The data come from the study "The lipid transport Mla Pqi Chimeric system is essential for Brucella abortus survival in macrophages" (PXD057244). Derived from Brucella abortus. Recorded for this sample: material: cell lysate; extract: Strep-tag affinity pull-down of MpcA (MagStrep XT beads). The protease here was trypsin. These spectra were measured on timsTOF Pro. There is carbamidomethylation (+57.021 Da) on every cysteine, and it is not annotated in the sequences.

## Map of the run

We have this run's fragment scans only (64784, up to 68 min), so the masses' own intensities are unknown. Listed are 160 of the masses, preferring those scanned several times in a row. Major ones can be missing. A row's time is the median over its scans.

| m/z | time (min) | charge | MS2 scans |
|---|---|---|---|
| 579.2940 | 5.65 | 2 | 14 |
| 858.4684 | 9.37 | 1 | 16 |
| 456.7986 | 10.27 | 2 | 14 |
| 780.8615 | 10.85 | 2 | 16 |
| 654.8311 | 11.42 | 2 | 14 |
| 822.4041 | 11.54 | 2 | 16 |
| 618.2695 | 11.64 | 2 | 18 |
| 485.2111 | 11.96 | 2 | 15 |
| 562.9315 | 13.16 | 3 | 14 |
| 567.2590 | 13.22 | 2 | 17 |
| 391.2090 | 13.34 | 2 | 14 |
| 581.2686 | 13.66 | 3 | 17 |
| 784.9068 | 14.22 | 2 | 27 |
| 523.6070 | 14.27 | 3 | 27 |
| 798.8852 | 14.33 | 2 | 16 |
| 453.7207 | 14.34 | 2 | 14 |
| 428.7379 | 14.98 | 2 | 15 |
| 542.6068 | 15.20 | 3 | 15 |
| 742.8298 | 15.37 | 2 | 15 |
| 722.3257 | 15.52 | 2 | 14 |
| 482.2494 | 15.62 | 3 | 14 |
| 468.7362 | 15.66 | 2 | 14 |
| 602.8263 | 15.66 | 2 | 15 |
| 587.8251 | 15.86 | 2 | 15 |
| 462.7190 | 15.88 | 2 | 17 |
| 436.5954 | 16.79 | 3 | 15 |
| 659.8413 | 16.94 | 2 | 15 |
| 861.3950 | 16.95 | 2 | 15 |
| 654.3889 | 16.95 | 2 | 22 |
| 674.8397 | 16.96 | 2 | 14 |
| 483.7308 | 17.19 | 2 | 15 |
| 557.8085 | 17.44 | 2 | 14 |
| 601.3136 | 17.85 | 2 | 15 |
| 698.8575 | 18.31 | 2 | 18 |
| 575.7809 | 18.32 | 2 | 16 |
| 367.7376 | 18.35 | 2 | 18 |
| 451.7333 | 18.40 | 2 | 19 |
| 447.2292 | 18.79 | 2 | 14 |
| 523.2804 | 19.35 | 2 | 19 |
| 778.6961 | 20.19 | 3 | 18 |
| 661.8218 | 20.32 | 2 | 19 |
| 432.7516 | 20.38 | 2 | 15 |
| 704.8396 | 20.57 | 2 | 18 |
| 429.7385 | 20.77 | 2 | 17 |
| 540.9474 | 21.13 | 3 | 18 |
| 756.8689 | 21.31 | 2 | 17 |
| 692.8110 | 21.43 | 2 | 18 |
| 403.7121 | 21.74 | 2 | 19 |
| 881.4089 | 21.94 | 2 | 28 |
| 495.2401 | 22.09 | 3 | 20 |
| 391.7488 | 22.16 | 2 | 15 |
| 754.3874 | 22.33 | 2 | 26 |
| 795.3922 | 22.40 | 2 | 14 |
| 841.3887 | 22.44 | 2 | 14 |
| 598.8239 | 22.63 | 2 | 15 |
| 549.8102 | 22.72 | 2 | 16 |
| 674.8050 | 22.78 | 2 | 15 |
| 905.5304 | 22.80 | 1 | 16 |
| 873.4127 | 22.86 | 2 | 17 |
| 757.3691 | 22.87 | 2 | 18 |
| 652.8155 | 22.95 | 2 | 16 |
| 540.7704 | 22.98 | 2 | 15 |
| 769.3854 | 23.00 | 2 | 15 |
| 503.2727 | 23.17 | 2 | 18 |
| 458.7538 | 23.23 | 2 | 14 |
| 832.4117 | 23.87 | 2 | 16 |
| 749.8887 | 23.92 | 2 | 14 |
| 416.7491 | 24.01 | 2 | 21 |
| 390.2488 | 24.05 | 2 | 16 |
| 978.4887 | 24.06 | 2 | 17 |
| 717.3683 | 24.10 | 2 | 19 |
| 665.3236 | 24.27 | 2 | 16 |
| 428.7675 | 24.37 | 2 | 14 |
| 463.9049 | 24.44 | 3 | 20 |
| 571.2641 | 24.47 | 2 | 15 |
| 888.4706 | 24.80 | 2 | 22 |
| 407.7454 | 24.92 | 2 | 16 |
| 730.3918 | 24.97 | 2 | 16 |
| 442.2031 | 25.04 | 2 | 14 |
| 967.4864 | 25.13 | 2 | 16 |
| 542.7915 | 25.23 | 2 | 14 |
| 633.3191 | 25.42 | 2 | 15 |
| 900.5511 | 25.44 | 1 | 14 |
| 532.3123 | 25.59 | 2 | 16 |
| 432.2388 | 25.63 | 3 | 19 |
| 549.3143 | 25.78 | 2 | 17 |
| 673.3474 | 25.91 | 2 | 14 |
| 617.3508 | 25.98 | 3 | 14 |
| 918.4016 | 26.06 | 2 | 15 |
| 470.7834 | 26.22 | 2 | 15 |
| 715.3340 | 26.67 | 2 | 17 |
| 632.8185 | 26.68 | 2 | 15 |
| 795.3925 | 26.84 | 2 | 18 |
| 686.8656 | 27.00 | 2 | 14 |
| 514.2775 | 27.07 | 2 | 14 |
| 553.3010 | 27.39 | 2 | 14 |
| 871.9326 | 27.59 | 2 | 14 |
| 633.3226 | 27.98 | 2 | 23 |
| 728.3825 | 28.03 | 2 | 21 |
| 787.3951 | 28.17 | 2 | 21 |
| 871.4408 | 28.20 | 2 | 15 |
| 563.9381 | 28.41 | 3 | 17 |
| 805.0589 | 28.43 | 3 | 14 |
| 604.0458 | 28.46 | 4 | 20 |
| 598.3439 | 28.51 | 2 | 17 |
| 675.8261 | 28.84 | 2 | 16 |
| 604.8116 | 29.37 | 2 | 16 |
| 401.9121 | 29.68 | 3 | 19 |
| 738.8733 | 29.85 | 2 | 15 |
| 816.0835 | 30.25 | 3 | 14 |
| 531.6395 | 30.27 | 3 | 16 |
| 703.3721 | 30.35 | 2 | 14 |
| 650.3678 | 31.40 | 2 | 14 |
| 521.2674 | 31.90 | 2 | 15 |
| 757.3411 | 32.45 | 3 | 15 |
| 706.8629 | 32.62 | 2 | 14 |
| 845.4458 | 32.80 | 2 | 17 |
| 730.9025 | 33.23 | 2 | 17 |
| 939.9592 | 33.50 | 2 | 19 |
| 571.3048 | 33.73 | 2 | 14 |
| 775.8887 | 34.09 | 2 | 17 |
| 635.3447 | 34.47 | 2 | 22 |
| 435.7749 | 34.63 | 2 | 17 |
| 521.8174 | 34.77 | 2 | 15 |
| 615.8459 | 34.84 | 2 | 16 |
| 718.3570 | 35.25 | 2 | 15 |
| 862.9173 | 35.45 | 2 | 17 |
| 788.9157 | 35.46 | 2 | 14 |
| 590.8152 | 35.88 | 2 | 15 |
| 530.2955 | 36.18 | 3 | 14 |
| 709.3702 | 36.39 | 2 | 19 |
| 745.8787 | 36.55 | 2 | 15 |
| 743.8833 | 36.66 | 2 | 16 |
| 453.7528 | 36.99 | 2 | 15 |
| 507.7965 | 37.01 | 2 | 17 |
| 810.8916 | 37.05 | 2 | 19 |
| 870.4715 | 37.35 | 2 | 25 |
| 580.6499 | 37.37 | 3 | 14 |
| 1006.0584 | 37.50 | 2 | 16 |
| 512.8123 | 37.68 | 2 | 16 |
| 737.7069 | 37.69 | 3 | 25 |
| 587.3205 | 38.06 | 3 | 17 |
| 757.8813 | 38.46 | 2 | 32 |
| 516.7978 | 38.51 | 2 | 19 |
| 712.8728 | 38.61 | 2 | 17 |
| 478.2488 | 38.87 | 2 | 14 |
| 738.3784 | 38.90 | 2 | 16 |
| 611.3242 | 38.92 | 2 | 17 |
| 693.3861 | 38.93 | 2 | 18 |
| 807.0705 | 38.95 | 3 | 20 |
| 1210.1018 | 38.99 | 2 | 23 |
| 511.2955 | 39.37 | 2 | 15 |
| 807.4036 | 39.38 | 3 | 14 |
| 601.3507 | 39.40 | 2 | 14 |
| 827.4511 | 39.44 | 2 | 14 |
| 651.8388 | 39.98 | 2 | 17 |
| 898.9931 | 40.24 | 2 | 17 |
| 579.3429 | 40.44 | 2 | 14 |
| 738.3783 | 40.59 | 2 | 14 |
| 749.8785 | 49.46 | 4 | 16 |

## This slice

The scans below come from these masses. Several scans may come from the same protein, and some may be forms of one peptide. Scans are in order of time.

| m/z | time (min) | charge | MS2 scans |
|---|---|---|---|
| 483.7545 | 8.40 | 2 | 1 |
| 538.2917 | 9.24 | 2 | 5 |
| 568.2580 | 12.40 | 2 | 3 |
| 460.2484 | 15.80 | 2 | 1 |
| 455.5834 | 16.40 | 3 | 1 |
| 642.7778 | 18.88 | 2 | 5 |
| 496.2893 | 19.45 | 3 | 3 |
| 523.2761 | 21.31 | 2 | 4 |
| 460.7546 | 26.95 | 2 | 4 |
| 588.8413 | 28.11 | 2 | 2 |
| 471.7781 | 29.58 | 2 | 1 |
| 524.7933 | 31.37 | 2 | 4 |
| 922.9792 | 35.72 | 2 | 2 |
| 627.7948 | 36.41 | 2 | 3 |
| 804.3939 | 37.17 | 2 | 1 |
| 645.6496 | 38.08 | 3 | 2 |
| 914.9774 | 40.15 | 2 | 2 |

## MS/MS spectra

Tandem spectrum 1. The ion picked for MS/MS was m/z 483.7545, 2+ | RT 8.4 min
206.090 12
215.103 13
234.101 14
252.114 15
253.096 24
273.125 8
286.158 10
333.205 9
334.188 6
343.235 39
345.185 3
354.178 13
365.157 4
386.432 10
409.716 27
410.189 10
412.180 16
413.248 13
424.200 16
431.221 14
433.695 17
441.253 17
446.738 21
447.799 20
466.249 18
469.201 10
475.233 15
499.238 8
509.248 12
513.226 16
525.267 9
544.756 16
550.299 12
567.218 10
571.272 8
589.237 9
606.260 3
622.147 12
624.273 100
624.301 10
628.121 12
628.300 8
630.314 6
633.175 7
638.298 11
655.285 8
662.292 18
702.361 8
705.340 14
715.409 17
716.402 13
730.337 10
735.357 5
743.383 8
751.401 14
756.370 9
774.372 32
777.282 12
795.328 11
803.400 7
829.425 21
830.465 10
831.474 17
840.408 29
Peak annotations:
343.235	y3+ +PVK
715.409	y7+
829.425	y8+ +N
509.248	b5+
624.273	b6+ +D
234.101	b2-H2O+
606.260	b6-H2O+
475.233	precursor-NH3++
Match: HNSAVDPVK (0.99)

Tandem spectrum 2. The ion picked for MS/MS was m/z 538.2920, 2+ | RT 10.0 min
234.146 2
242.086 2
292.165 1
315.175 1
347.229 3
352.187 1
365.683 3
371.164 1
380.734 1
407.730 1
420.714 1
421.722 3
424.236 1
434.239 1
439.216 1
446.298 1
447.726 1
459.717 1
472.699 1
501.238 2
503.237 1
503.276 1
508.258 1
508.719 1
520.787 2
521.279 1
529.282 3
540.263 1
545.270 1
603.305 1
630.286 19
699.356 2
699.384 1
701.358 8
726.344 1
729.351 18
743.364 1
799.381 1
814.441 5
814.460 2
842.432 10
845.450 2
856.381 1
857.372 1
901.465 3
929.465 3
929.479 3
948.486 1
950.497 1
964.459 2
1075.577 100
Peak annotations:
234.146	y2+ +SK
347.229	y3+ +L
446.298	y4+ +V
315.175	b3+ +ASR
501.238	b5+ +GE
630.286	b6+ +E
729.351	b7+ +V
842.432	b8+ +L
421.722	b8++
929.465	b9+ +S
701.358	a7+
814.441	a8+
529.282	precursor-H2O++
1075.577	precursor+
Match: ASRGEEVLSK (0.99)

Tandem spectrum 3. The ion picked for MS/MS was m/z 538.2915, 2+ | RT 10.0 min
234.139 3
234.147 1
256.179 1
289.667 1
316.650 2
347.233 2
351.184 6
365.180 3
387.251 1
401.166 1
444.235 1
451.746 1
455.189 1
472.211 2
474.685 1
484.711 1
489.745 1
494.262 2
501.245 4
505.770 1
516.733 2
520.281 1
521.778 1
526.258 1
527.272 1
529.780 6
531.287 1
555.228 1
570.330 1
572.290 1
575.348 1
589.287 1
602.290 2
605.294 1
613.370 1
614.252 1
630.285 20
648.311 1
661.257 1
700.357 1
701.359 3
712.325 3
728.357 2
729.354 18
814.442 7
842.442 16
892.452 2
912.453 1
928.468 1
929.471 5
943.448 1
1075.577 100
The same precursor as scan 2 and at about the same time. Shared peaks include scan 2's b5+, b6+, b7+, b8+, b9+, y2+ and y3+.
Peak annotations:
234.147	y2+ +SK
347.233	y3+ +L
575.348	y5+ +EV
501.245	b5+
630.285	b6+ +E
729.354	b7+ +V
365.180	b7++
842.442	b8+ +L
929.471	b9+ +S
494.262	y9-NH3++
712.325	b7-NH3+
912.453	b9-NH3+
602.290	a6+
701.359	a7+
814.442	a8+
529.780	precursor-NH3++
1075.577	precursor+
Match: ASRGEEVLSK (0.99)

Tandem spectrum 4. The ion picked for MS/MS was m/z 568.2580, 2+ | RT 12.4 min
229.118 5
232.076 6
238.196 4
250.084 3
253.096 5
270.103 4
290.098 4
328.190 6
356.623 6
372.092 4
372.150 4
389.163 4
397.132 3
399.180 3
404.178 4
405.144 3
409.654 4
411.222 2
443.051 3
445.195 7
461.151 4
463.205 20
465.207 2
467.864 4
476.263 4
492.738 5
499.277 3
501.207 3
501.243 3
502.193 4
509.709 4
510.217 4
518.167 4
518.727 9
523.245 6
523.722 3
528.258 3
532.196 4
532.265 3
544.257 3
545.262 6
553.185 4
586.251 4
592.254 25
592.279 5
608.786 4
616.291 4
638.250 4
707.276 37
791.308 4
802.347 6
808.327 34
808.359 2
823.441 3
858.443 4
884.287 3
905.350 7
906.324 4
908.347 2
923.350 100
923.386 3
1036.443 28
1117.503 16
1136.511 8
Peak annotations:
463.205	y4+
592.254	y5+ +E
707.276	y6+ +D
808.327	y7+ +T
923.350	y8+ +D
1036.443	y9+ +L
518.727	y9++
328.190	b3+ +VLD
544.257	b5+ +TD
389.163	y3-NH3+
791.308	y7-NH3+
905.350	y8-H2O+
906.324	y8-NH3+
509.709	y9-H2O++
510.217	y9-NH3++
411.222	b4-H2O+
229.118	internal LD
232.076	internal AC
445.195	internal LDTD
461.151	internal DTDE
Match: VLDTDEGACR (0.99)

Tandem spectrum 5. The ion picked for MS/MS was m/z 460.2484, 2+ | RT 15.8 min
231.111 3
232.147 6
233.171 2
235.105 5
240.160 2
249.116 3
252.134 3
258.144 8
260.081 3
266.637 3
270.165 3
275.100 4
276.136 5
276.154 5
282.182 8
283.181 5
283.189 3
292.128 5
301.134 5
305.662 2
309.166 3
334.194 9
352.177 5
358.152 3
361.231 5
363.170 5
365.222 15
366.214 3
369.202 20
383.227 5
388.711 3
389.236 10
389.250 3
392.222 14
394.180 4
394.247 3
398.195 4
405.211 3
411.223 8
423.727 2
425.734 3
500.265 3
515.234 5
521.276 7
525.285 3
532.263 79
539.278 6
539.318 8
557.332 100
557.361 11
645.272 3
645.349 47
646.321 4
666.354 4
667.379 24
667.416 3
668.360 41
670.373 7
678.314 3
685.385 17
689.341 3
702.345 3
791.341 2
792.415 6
Peak annotations:
276.154	y2+ +EK
389.236	y3+ +L
557.332	y5+ +PA
685.385	y6+ +Q
235.105	b2+ +AY
363.170	b3+ +Q
258.144	y2-H2O+
539.318	y5-H2O+
270.165	y5-H2O++
667.379	y6-H2O+
668.360	y6-NH3+
334.194	y6-H2O++
282.182	internal PAL
411.223	internal PALE
Match: AYQPALEK (0.90)
Likely co-fragmented peptide: GAFIYHGR [z=2] - y4+ 532.263, y5+ 645.349, b6+ 689.341, y6+ 792.415

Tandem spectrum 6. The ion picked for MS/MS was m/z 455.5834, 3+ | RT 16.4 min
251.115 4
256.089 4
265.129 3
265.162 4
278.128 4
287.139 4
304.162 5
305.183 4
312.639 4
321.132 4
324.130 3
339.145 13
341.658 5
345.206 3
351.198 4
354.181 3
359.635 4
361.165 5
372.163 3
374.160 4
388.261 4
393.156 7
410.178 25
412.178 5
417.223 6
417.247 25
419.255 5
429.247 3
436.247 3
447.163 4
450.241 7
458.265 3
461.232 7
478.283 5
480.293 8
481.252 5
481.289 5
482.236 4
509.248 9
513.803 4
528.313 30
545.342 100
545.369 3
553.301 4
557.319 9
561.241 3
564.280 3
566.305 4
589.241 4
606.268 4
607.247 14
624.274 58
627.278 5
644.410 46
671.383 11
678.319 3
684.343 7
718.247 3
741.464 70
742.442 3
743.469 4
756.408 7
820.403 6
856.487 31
Relative to scan 1, the neutral mass is about 398.23 Da heavier. Recurring here: scan 1's b5+ and b6+. Moved by the same mass: scan 1's y3+ to 741.464 (y6+ here).
Peak annotations:
304.162	y2+ +ER
417.247	y3+ +L
545.342	y4+ +K
644.410	y5+ +V
741.464	y6+ +P
856.487	y7+ +D
478.283	y8++ +V
513.803	y9++ +A
557.319	y10++ +S
339.145	b3+ +HNS
410.178	b4+ +A
509.248	b5+ +V
624.274	b6+ +D
312.639	b6++
361.165	b7++ +P
820.403	b8+ +V
287.139	y2-NH3+
528.313	y4-NH3+
321.132	b3-H2O+
393.156	b4-NH3+
606.268	b6-H2O+
607.247	b6-NH3+
481.252	a5+
Match: HNSAVDPVKLER (0.99)

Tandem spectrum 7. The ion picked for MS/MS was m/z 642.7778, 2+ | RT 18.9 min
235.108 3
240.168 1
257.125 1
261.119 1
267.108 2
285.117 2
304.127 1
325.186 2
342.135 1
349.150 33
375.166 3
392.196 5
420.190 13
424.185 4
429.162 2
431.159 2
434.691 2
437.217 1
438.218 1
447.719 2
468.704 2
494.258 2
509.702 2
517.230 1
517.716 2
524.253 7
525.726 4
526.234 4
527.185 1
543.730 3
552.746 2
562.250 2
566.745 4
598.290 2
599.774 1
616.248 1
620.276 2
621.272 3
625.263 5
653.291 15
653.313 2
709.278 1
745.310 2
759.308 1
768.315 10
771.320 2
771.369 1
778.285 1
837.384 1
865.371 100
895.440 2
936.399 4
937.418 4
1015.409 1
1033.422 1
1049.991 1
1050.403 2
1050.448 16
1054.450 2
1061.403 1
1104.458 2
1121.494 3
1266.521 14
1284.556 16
Peak annotations:
437.217	y3+ +FDR
524.253	y4+ +S
653.291	y5+ +E
768.315	y6+ +D
865.371	y7+ +P
936.399	y8+ +A
468.704	y8++
1050.448	y9+ +N
525.726	y9++
1121.494	y10+ +A
235.108	b2+ +YA
349.150	b3+ +N
420.190	b4+ +A
424.185	y7-H2O++
1033.422	y9-NH3+
1104.458	y10-NH3+
392.196	a4+
1284.556	precursor+
257.125	internal ANA
429.162	internal PDES
Match: YANAPDESFDR (0.99)

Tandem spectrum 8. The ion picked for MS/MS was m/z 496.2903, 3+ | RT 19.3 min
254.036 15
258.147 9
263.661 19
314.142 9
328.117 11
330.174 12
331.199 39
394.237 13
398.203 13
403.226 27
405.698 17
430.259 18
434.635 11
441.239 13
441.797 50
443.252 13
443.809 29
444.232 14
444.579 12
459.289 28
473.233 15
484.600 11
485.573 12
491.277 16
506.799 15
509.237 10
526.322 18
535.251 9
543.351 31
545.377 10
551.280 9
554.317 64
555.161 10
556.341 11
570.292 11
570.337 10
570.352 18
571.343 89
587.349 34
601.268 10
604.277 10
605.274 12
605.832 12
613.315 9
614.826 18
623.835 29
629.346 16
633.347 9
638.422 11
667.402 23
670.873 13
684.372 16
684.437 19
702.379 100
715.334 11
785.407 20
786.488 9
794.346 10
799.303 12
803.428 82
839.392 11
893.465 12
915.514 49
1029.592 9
Peak annotations: nothing assigned
Match: unknown

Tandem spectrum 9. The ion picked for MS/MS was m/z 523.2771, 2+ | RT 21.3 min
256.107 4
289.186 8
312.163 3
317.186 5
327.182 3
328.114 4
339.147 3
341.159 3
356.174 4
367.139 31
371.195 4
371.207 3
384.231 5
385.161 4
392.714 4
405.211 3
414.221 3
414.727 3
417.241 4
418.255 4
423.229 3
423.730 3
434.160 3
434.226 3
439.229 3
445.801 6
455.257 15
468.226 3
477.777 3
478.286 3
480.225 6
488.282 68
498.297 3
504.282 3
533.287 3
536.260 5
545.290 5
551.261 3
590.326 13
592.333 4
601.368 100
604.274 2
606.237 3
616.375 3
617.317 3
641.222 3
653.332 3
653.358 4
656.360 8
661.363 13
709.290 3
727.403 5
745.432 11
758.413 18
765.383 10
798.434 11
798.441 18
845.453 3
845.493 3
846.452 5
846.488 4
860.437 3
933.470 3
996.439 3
Peak annotations: nothing assigned
Match: no reliable match

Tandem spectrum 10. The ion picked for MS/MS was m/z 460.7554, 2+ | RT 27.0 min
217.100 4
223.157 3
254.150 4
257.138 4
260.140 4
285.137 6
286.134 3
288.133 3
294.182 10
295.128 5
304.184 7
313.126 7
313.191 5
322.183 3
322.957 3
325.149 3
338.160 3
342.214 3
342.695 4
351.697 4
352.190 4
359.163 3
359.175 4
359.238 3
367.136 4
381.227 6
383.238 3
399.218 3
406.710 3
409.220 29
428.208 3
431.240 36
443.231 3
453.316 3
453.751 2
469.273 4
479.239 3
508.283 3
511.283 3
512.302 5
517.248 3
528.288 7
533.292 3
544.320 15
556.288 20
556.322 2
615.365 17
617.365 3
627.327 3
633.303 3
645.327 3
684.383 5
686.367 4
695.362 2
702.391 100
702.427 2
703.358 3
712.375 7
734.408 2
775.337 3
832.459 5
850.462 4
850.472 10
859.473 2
Peak annotations:
294.182	y2+ +FK
431.240	y3+ +H
544.320	y4+ +L
615.365	y5+ +A
702.391	y6+ +S
351.697	y6++
627.327	b6+
684.383	y6-H2O+
342.695	y6-H2O++
288.133	b3-H2O+
359.175	b4-H2O+
409.220	internal SALH
Match: AFSALHFK (0.99)

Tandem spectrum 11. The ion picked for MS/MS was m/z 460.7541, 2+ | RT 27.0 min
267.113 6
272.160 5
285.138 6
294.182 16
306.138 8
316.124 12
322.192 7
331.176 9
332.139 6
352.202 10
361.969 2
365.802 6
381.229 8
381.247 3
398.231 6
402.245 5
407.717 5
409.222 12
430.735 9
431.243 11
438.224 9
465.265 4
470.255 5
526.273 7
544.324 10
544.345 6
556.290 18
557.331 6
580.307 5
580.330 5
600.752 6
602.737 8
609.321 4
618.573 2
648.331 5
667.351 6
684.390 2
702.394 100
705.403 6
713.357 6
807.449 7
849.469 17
The same precursor as scan 10 and at about the same time. Recurring here: that scan's y2+, y3+, y4+ and y6+.
Peak annotations:
294.182	y2+ +FK
431.243	y3+ +H
544.324	y4+ +L
702.394	y6+ +SA
849.469	y7+ +F
684.390	y6-H2O+
609.321	b6-H2O+
272.160	internal SAL
285.138	internal HF
322.192	internal ALH
409.222	internal SALH
Match: AFSALHFK (0.99)

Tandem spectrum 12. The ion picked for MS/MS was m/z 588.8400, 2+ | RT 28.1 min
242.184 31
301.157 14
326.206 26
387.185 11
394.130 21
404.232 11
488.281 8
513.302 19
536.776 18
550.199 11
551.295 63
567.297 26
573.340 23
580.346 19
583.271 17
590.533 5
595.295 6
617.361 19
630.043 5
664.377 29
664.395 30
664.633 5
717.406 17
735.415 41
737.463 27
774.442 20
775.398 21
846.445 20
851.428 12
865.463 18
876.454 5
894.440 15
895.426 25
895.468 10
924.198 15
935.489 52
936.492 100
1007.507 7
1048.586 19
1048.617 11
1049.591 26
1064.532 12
Peak annotations:
404.232	y4+
551.295	y5+ +F
664.377	y6+ +I
735.415	y7+ +A
935.489	y9+ +AE
1048.586	y10+ +L
242.184	b2+ +KL
513.302	b5+ +AEA
717.406	y7-H2O+
846.445	y8-H2O+
Match: KLAEAIFAASR (0.99)

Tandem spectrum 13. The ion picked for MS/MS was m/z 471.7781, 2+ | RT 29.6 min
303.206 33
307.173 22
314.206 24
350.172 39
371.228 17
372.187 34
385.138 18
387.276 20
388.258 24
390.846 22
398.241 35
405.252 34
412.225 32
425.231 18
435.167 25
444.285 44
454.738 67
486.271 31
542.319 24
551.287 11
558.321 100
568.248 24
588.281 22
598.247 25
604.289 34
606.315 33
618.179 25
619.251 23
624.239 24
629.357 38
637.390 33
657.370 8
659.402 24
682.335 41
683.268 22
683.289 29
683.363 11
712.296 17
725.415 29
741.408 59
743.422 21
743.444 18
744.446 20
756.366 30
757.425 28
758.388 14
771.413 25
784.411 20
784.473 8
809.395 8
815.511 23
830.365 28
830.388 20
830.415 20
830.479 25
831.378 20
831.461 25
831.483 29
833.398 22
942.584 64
Peak annotations: nothing assigned
Match: unknown

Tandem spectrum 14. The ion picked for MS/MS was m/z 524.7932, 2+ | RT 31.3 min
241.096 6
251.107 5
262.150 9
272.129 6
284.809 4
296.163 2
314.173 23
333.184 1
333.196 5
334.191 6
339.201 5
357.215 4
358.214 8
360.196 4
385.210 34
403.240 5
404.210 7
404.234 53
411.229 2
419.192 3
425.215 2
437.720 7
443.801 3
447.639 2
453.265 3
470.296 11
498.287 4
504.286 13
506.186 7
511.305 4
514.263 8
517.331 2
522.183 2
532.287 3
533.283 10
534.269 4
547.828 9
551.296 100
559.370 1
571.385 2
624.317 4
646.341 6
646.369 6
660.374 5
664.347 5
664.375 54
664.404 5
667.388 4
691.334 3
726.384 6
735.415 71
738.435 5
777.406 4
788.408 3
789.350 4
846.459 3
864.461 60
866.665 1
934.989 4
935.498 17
Relative to scan 12, the neutral mass is about 128.09 Da lighter. The peaks in common include scan 12's y5+, y6+, y7+ and y9+. Shifted by that mass: that scan's b5+ to 385.210 (b4+ here).
Peak annotations:
262.150	y2+ +SR
333.184	y3+ +A
551.296	y5+ +FA
664.375	y6+ +I
735.415	y7+ +A
864.461	y8+ +E
935.498	y9+ +A
314.173	b3+ +LAE
385.210	b4+ +A
498.287	b5+ +I
533.283	y5-H2O+
534.269	y5-NH3+
646.369	y6-H2O+
846.459	y8-H2O+
296.163	b3-H2O+
357.215	a4+
470.296	a5+
Match: LAEAIFAASR (0.99)

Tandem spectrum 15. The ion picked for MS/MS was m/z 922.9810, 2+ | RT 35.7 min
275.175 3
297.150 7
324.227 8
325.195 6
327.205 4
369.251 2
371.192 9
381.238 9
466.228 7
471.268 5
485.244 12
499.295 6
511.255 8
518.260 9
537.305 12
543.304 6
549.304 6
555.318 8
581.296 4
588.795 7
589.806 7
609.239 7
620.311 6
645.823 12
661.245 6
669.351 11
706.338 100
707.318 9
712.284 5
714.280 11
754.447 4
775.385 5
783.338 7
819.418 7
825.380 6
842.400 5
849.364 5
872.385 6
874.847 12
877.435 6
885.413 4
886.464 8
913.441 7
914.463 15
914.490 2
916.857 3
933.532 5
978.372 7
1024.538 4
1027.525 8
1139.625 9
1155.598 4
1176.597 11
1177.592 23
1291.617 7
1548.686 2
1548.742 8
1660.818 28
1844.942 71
Peak annotations:
275.175	y3+ +AGK
518.260	y5+ +QD
706.338	y7+ +ST
819.418	y8+ +L
1176.597	y11+ +PM(ox)L
588.795	y11++
645.823	y12++ +N
1660.818	y16+
369.251	b4+
555.318	b6+ +AD
669.351	b7+ +N
913.441	b9+ +PM(ox)
1139.625	b11+ +LL
914.490	y9-H2O+
537.305	b6-H2O+
914.463	precursor-NH3++
1844.942	precursor+
327.205	internal AIAA
371.192	internal IAAD
471.268	internal PM(ox)LL
Match: LAIAADNPM(ox)LLSTQDAGK (0.99)

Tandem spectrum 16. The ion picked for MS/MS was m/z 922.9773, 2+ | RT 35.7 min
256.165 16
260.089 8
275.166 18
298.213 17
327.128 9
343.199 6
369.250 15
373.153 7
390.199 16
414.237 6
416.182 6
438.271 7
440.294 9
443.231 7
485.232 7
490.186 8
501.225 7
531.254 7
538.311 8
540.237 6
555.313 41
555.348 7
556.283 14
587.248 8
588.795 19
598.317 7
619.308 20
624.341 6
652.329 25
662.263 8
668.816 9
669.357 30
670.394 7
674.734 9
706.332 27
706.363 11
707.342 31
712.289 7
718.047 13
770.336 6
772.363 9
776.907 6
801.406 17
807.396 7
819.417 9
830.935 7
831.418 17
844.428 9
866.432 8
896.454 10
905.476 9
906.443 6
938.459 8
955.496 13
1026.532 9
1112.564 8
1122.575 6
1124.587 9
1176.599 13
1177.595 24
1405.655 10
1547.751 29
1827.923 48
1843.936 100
Same precursor as scan 15 and at about the same time. Recurring here: scan 15's b4+, b6+, b7+, y7+, y8+, y11+ and y11++.
Peak annotations:
275.166	y3+ +AGK
390.199	y4+ +D
619.308	y6+ +TQ
706.332	y7+ +S
819.417	y8+ +L
1176.599	y11+ +PM(ox)L
588.795	y11++
1405.655	y13+ +DN
1547.751	y15+ +AA
866.432	y17++ +AI
298.213	b3+ +LAI
369.250	b4+ +A
440.294	b5+ +A
555.313	b6+ +D
669.357	b7+ +N
1026.532	b10+ +PM(ox)L
501.225	y5-NH3+
801.406	y8-H2O+
652.329	b7-NH3+
1122.575	b11-NH3+
256.165	internal AIA
327.128	internal DNP
Match: LAIAADNPM(ox)LLSTQDAGK (0.99)

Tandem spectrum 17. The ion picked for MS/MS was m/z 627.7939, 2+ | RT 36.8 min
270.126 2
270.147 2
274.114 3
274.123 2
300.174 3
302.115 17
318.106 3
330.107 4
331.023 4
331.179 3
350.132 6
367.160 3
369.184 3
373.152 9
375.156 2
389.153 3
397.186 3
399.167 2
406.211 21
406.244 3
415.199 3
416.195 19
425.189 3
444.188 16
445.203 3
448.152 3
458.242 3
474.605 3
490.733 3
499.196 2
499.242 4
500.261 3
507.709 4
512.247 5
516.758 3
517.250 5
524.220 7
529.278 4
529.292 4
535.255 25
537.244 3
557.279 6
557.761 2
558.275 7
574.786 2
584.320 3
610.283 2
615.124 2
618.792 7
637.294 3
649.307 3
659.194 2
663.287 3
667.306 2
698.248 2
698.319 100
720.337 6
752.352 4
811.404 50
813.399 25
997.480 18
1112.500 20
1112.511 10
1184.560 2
Peak annotations:
406.211	y4+
535.255	y5+ +E
698.319	y6+ +Y
811.404	y7+ +L
997.480	y8+ +W
499.242	y8++
1112.511	y9+ +D
444.188	b4+
557.279	b5+ +L
720.337	b6+ +Y
331.179	y3-H2O+
517.250	y5-H2O+
490.733	y8-NH3++
416.195	a4+
529.278	a5+
618.792	precursor-H2O++
300.174	internal WL
302.115	internal DW
350.132	internal YEG
373.152	internal ADW
389.153	internal EGMA
415.199	internal DWL
Match: AADWLYEGMAK (0.99)

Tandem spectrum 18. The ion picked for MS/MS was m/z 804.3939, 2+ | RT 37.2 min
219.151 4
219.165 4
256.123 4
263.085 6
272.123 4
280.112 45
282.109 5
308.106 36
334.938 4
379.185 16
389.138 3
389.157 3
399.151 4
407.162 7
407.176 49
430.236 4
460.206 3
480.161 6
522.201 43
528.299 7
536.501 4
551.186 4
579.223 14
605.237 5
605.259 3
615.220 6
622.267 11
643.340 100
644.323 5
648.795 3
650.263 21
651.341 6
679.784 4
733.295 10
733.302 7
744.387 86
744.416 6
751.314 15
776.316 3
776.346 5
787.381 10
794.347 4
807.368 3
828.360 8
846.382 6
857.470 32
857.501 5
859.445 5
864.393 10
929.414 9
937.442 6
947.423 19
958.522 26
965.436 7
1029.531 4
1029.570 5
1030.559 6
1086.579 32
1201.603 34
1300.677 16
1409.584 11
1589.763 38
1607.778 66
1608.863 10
Peak annotations:
643.340	y5+
744.387	y6+ +T
857.470	y7+ +L
958.522	y8+ +T
1029.570	y9+ +A
1086.579	y10+ +G
1201.603	y11+ +D
1300.677	y12+ +V
308.106	b2+ +CF
407.176	b3+ +V
522.201	b4+ +D
579.223	b5+ +G
650.263	b6+ +A
751.314	b7+ +T
864.393	b8+ +L
965.436	b9+ +T
733.295	b7-H2O+
846.382	b8-H2O+
947.423	b9-H2O+
280.112	a2+
379.185	a3+
622.267	a6+
937.442	a9+
1607.778	precursor+
272.123	internal VDG
Match: CFVDGATLTPEEIR (0.99)

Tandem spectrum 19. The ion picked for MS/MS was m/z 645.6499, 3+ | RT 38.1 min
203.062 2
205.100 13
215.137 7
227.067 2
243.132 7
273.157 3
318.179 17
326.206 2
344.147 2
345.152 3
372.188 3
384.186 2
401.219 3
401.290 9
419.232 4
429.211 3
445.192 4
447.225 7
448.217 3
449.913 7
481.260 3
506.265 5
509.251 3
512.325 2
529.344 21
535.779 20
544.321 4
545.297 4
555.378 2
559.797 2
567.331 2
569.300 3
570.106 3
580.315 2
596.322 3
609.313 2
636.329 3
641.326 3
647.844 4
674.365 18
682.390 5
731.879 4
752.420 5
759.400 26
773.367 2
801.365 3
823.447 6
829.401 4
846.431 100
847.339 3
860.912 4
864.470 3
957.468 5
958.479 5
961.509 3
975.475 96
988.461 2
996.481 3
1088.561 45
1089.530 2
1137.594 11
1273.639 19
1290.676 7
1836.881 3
Peak annotations:
544.321	y5+
752.420	y7+ +AH
823.447	y8+ +A
1137.594	y11+ +GAW
569.300	y11++
674.365	y13++ +PI
731.879	y14++ +D
860.912	y16++ +EE
344.147	b3+ +VDE
Match: VDEEDPIGAWAAHNAALR (0.90)

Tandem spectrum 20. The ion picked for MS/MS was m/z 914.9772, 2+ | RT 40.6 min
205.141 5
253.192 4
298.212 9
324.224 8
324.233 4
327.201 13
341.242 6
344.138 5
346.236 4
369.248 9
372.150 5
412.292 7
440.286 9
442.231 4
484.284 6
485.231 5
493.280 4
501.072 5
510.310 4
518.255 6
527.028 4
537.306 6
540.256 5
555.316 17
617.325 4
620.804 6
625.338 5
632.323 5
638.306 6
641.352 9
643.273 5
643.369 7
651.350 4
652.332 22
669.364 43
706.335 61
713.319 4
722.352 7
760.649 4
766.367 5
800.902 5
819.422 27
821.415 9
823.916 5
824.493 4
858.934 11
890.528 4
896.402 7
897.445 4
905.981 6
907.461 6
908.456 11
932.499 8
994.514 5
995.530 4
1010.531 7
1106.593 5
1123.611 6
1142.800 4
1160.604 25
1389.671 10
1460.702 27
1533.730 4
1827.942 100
Compared with scan 16, the neutral mass is about 16.00 Da lighter. Recurring here: scan 16's b3+, b4+, b5+, b6+, b7+, y7+ and y8+. Shifted by that mass: that scan's b10+ to 1010.531, y11+ to 1160.604, y13+ to 1389.671.
Peak annotations:
518.255	y5+
706.335	y7+ +ST
819.422	y8+ +L
932.499	y9+ +L
1160.604	y11+ +PM
1389.671	y13+ +DN
1460.702	y14+ +A
766.367	y15++ +A
298.212	b3+ +LAI
369.248	b4+ +A
440.286	b5+ +A
555.316	b6+ +D
669.364	b7+ +N
897.445	b9+ +PM
1010.531	b10+ +L
1123.611	b11+ +L
722.352	y14-NH3++
537.306	b6-H2O+
651.350	b7-H2O+
652.332	b7-NH3+
1106.593	b11-NH3+
412.292	a5+
905.981	precursor-H2O++
327.201	internal AIAA
372.150	internal AADN
Match: LAIAADNPMLLSTQDAGK (0.99)

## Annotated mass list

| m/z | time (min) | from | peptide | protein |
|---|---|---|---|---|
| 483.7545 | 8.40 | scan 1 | HNSAVDPVK | pepS |
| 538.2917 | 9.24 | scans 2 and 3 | ASRGEEVLSK | pepS |
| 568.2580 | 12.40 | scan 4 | VLDTDEGACR | pepS |
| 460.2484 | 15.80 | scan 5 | AYQPALEK | pepS |
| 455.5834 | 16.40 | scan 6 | HNSAVDPVKLER | pepS |
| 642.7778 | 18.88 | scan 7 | YANAPDESFDR | pepS |
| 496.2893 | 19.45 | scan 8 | unknown | - |
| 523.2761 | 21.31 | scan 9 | unknown | - |
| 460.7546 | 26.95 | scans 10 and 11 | AFSALHFK | pepS |
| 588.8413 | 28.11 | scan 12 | KLAEAIFAASR | pepS |
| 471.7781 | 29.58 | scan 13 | unknown | - |
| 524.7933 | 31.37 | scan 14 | LAEAIFAASR | pepS |
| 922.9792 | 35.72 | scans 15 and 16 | LAIAADNPM(ox)LLSTQDAGK | pepS |
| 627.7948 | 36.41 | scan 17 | AADWLYEGMAK | pepS |
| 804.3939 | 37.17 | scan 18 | CFVDGATLTPEEIR | pepS |
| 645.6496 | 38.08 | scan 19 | VDEEDPIGAWAAHNAALR | pepS |
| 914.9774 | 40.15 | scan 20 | LAIAADNPMLLSTQDAGK | pepS |

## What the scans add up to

- Scans 1, 2, 3, 4, 5, 6, 7, 10, 11, 12, 14, 15, 16, 17, 18, 19 and 20: 13 peptides of PepS, aminopeptidase (pepS, Q57AB6). These scans cover residues 6-17, 76-97, 106-123, 134-141, 175-203, 213-220, 301-320 and 362-375 of its 417 residues.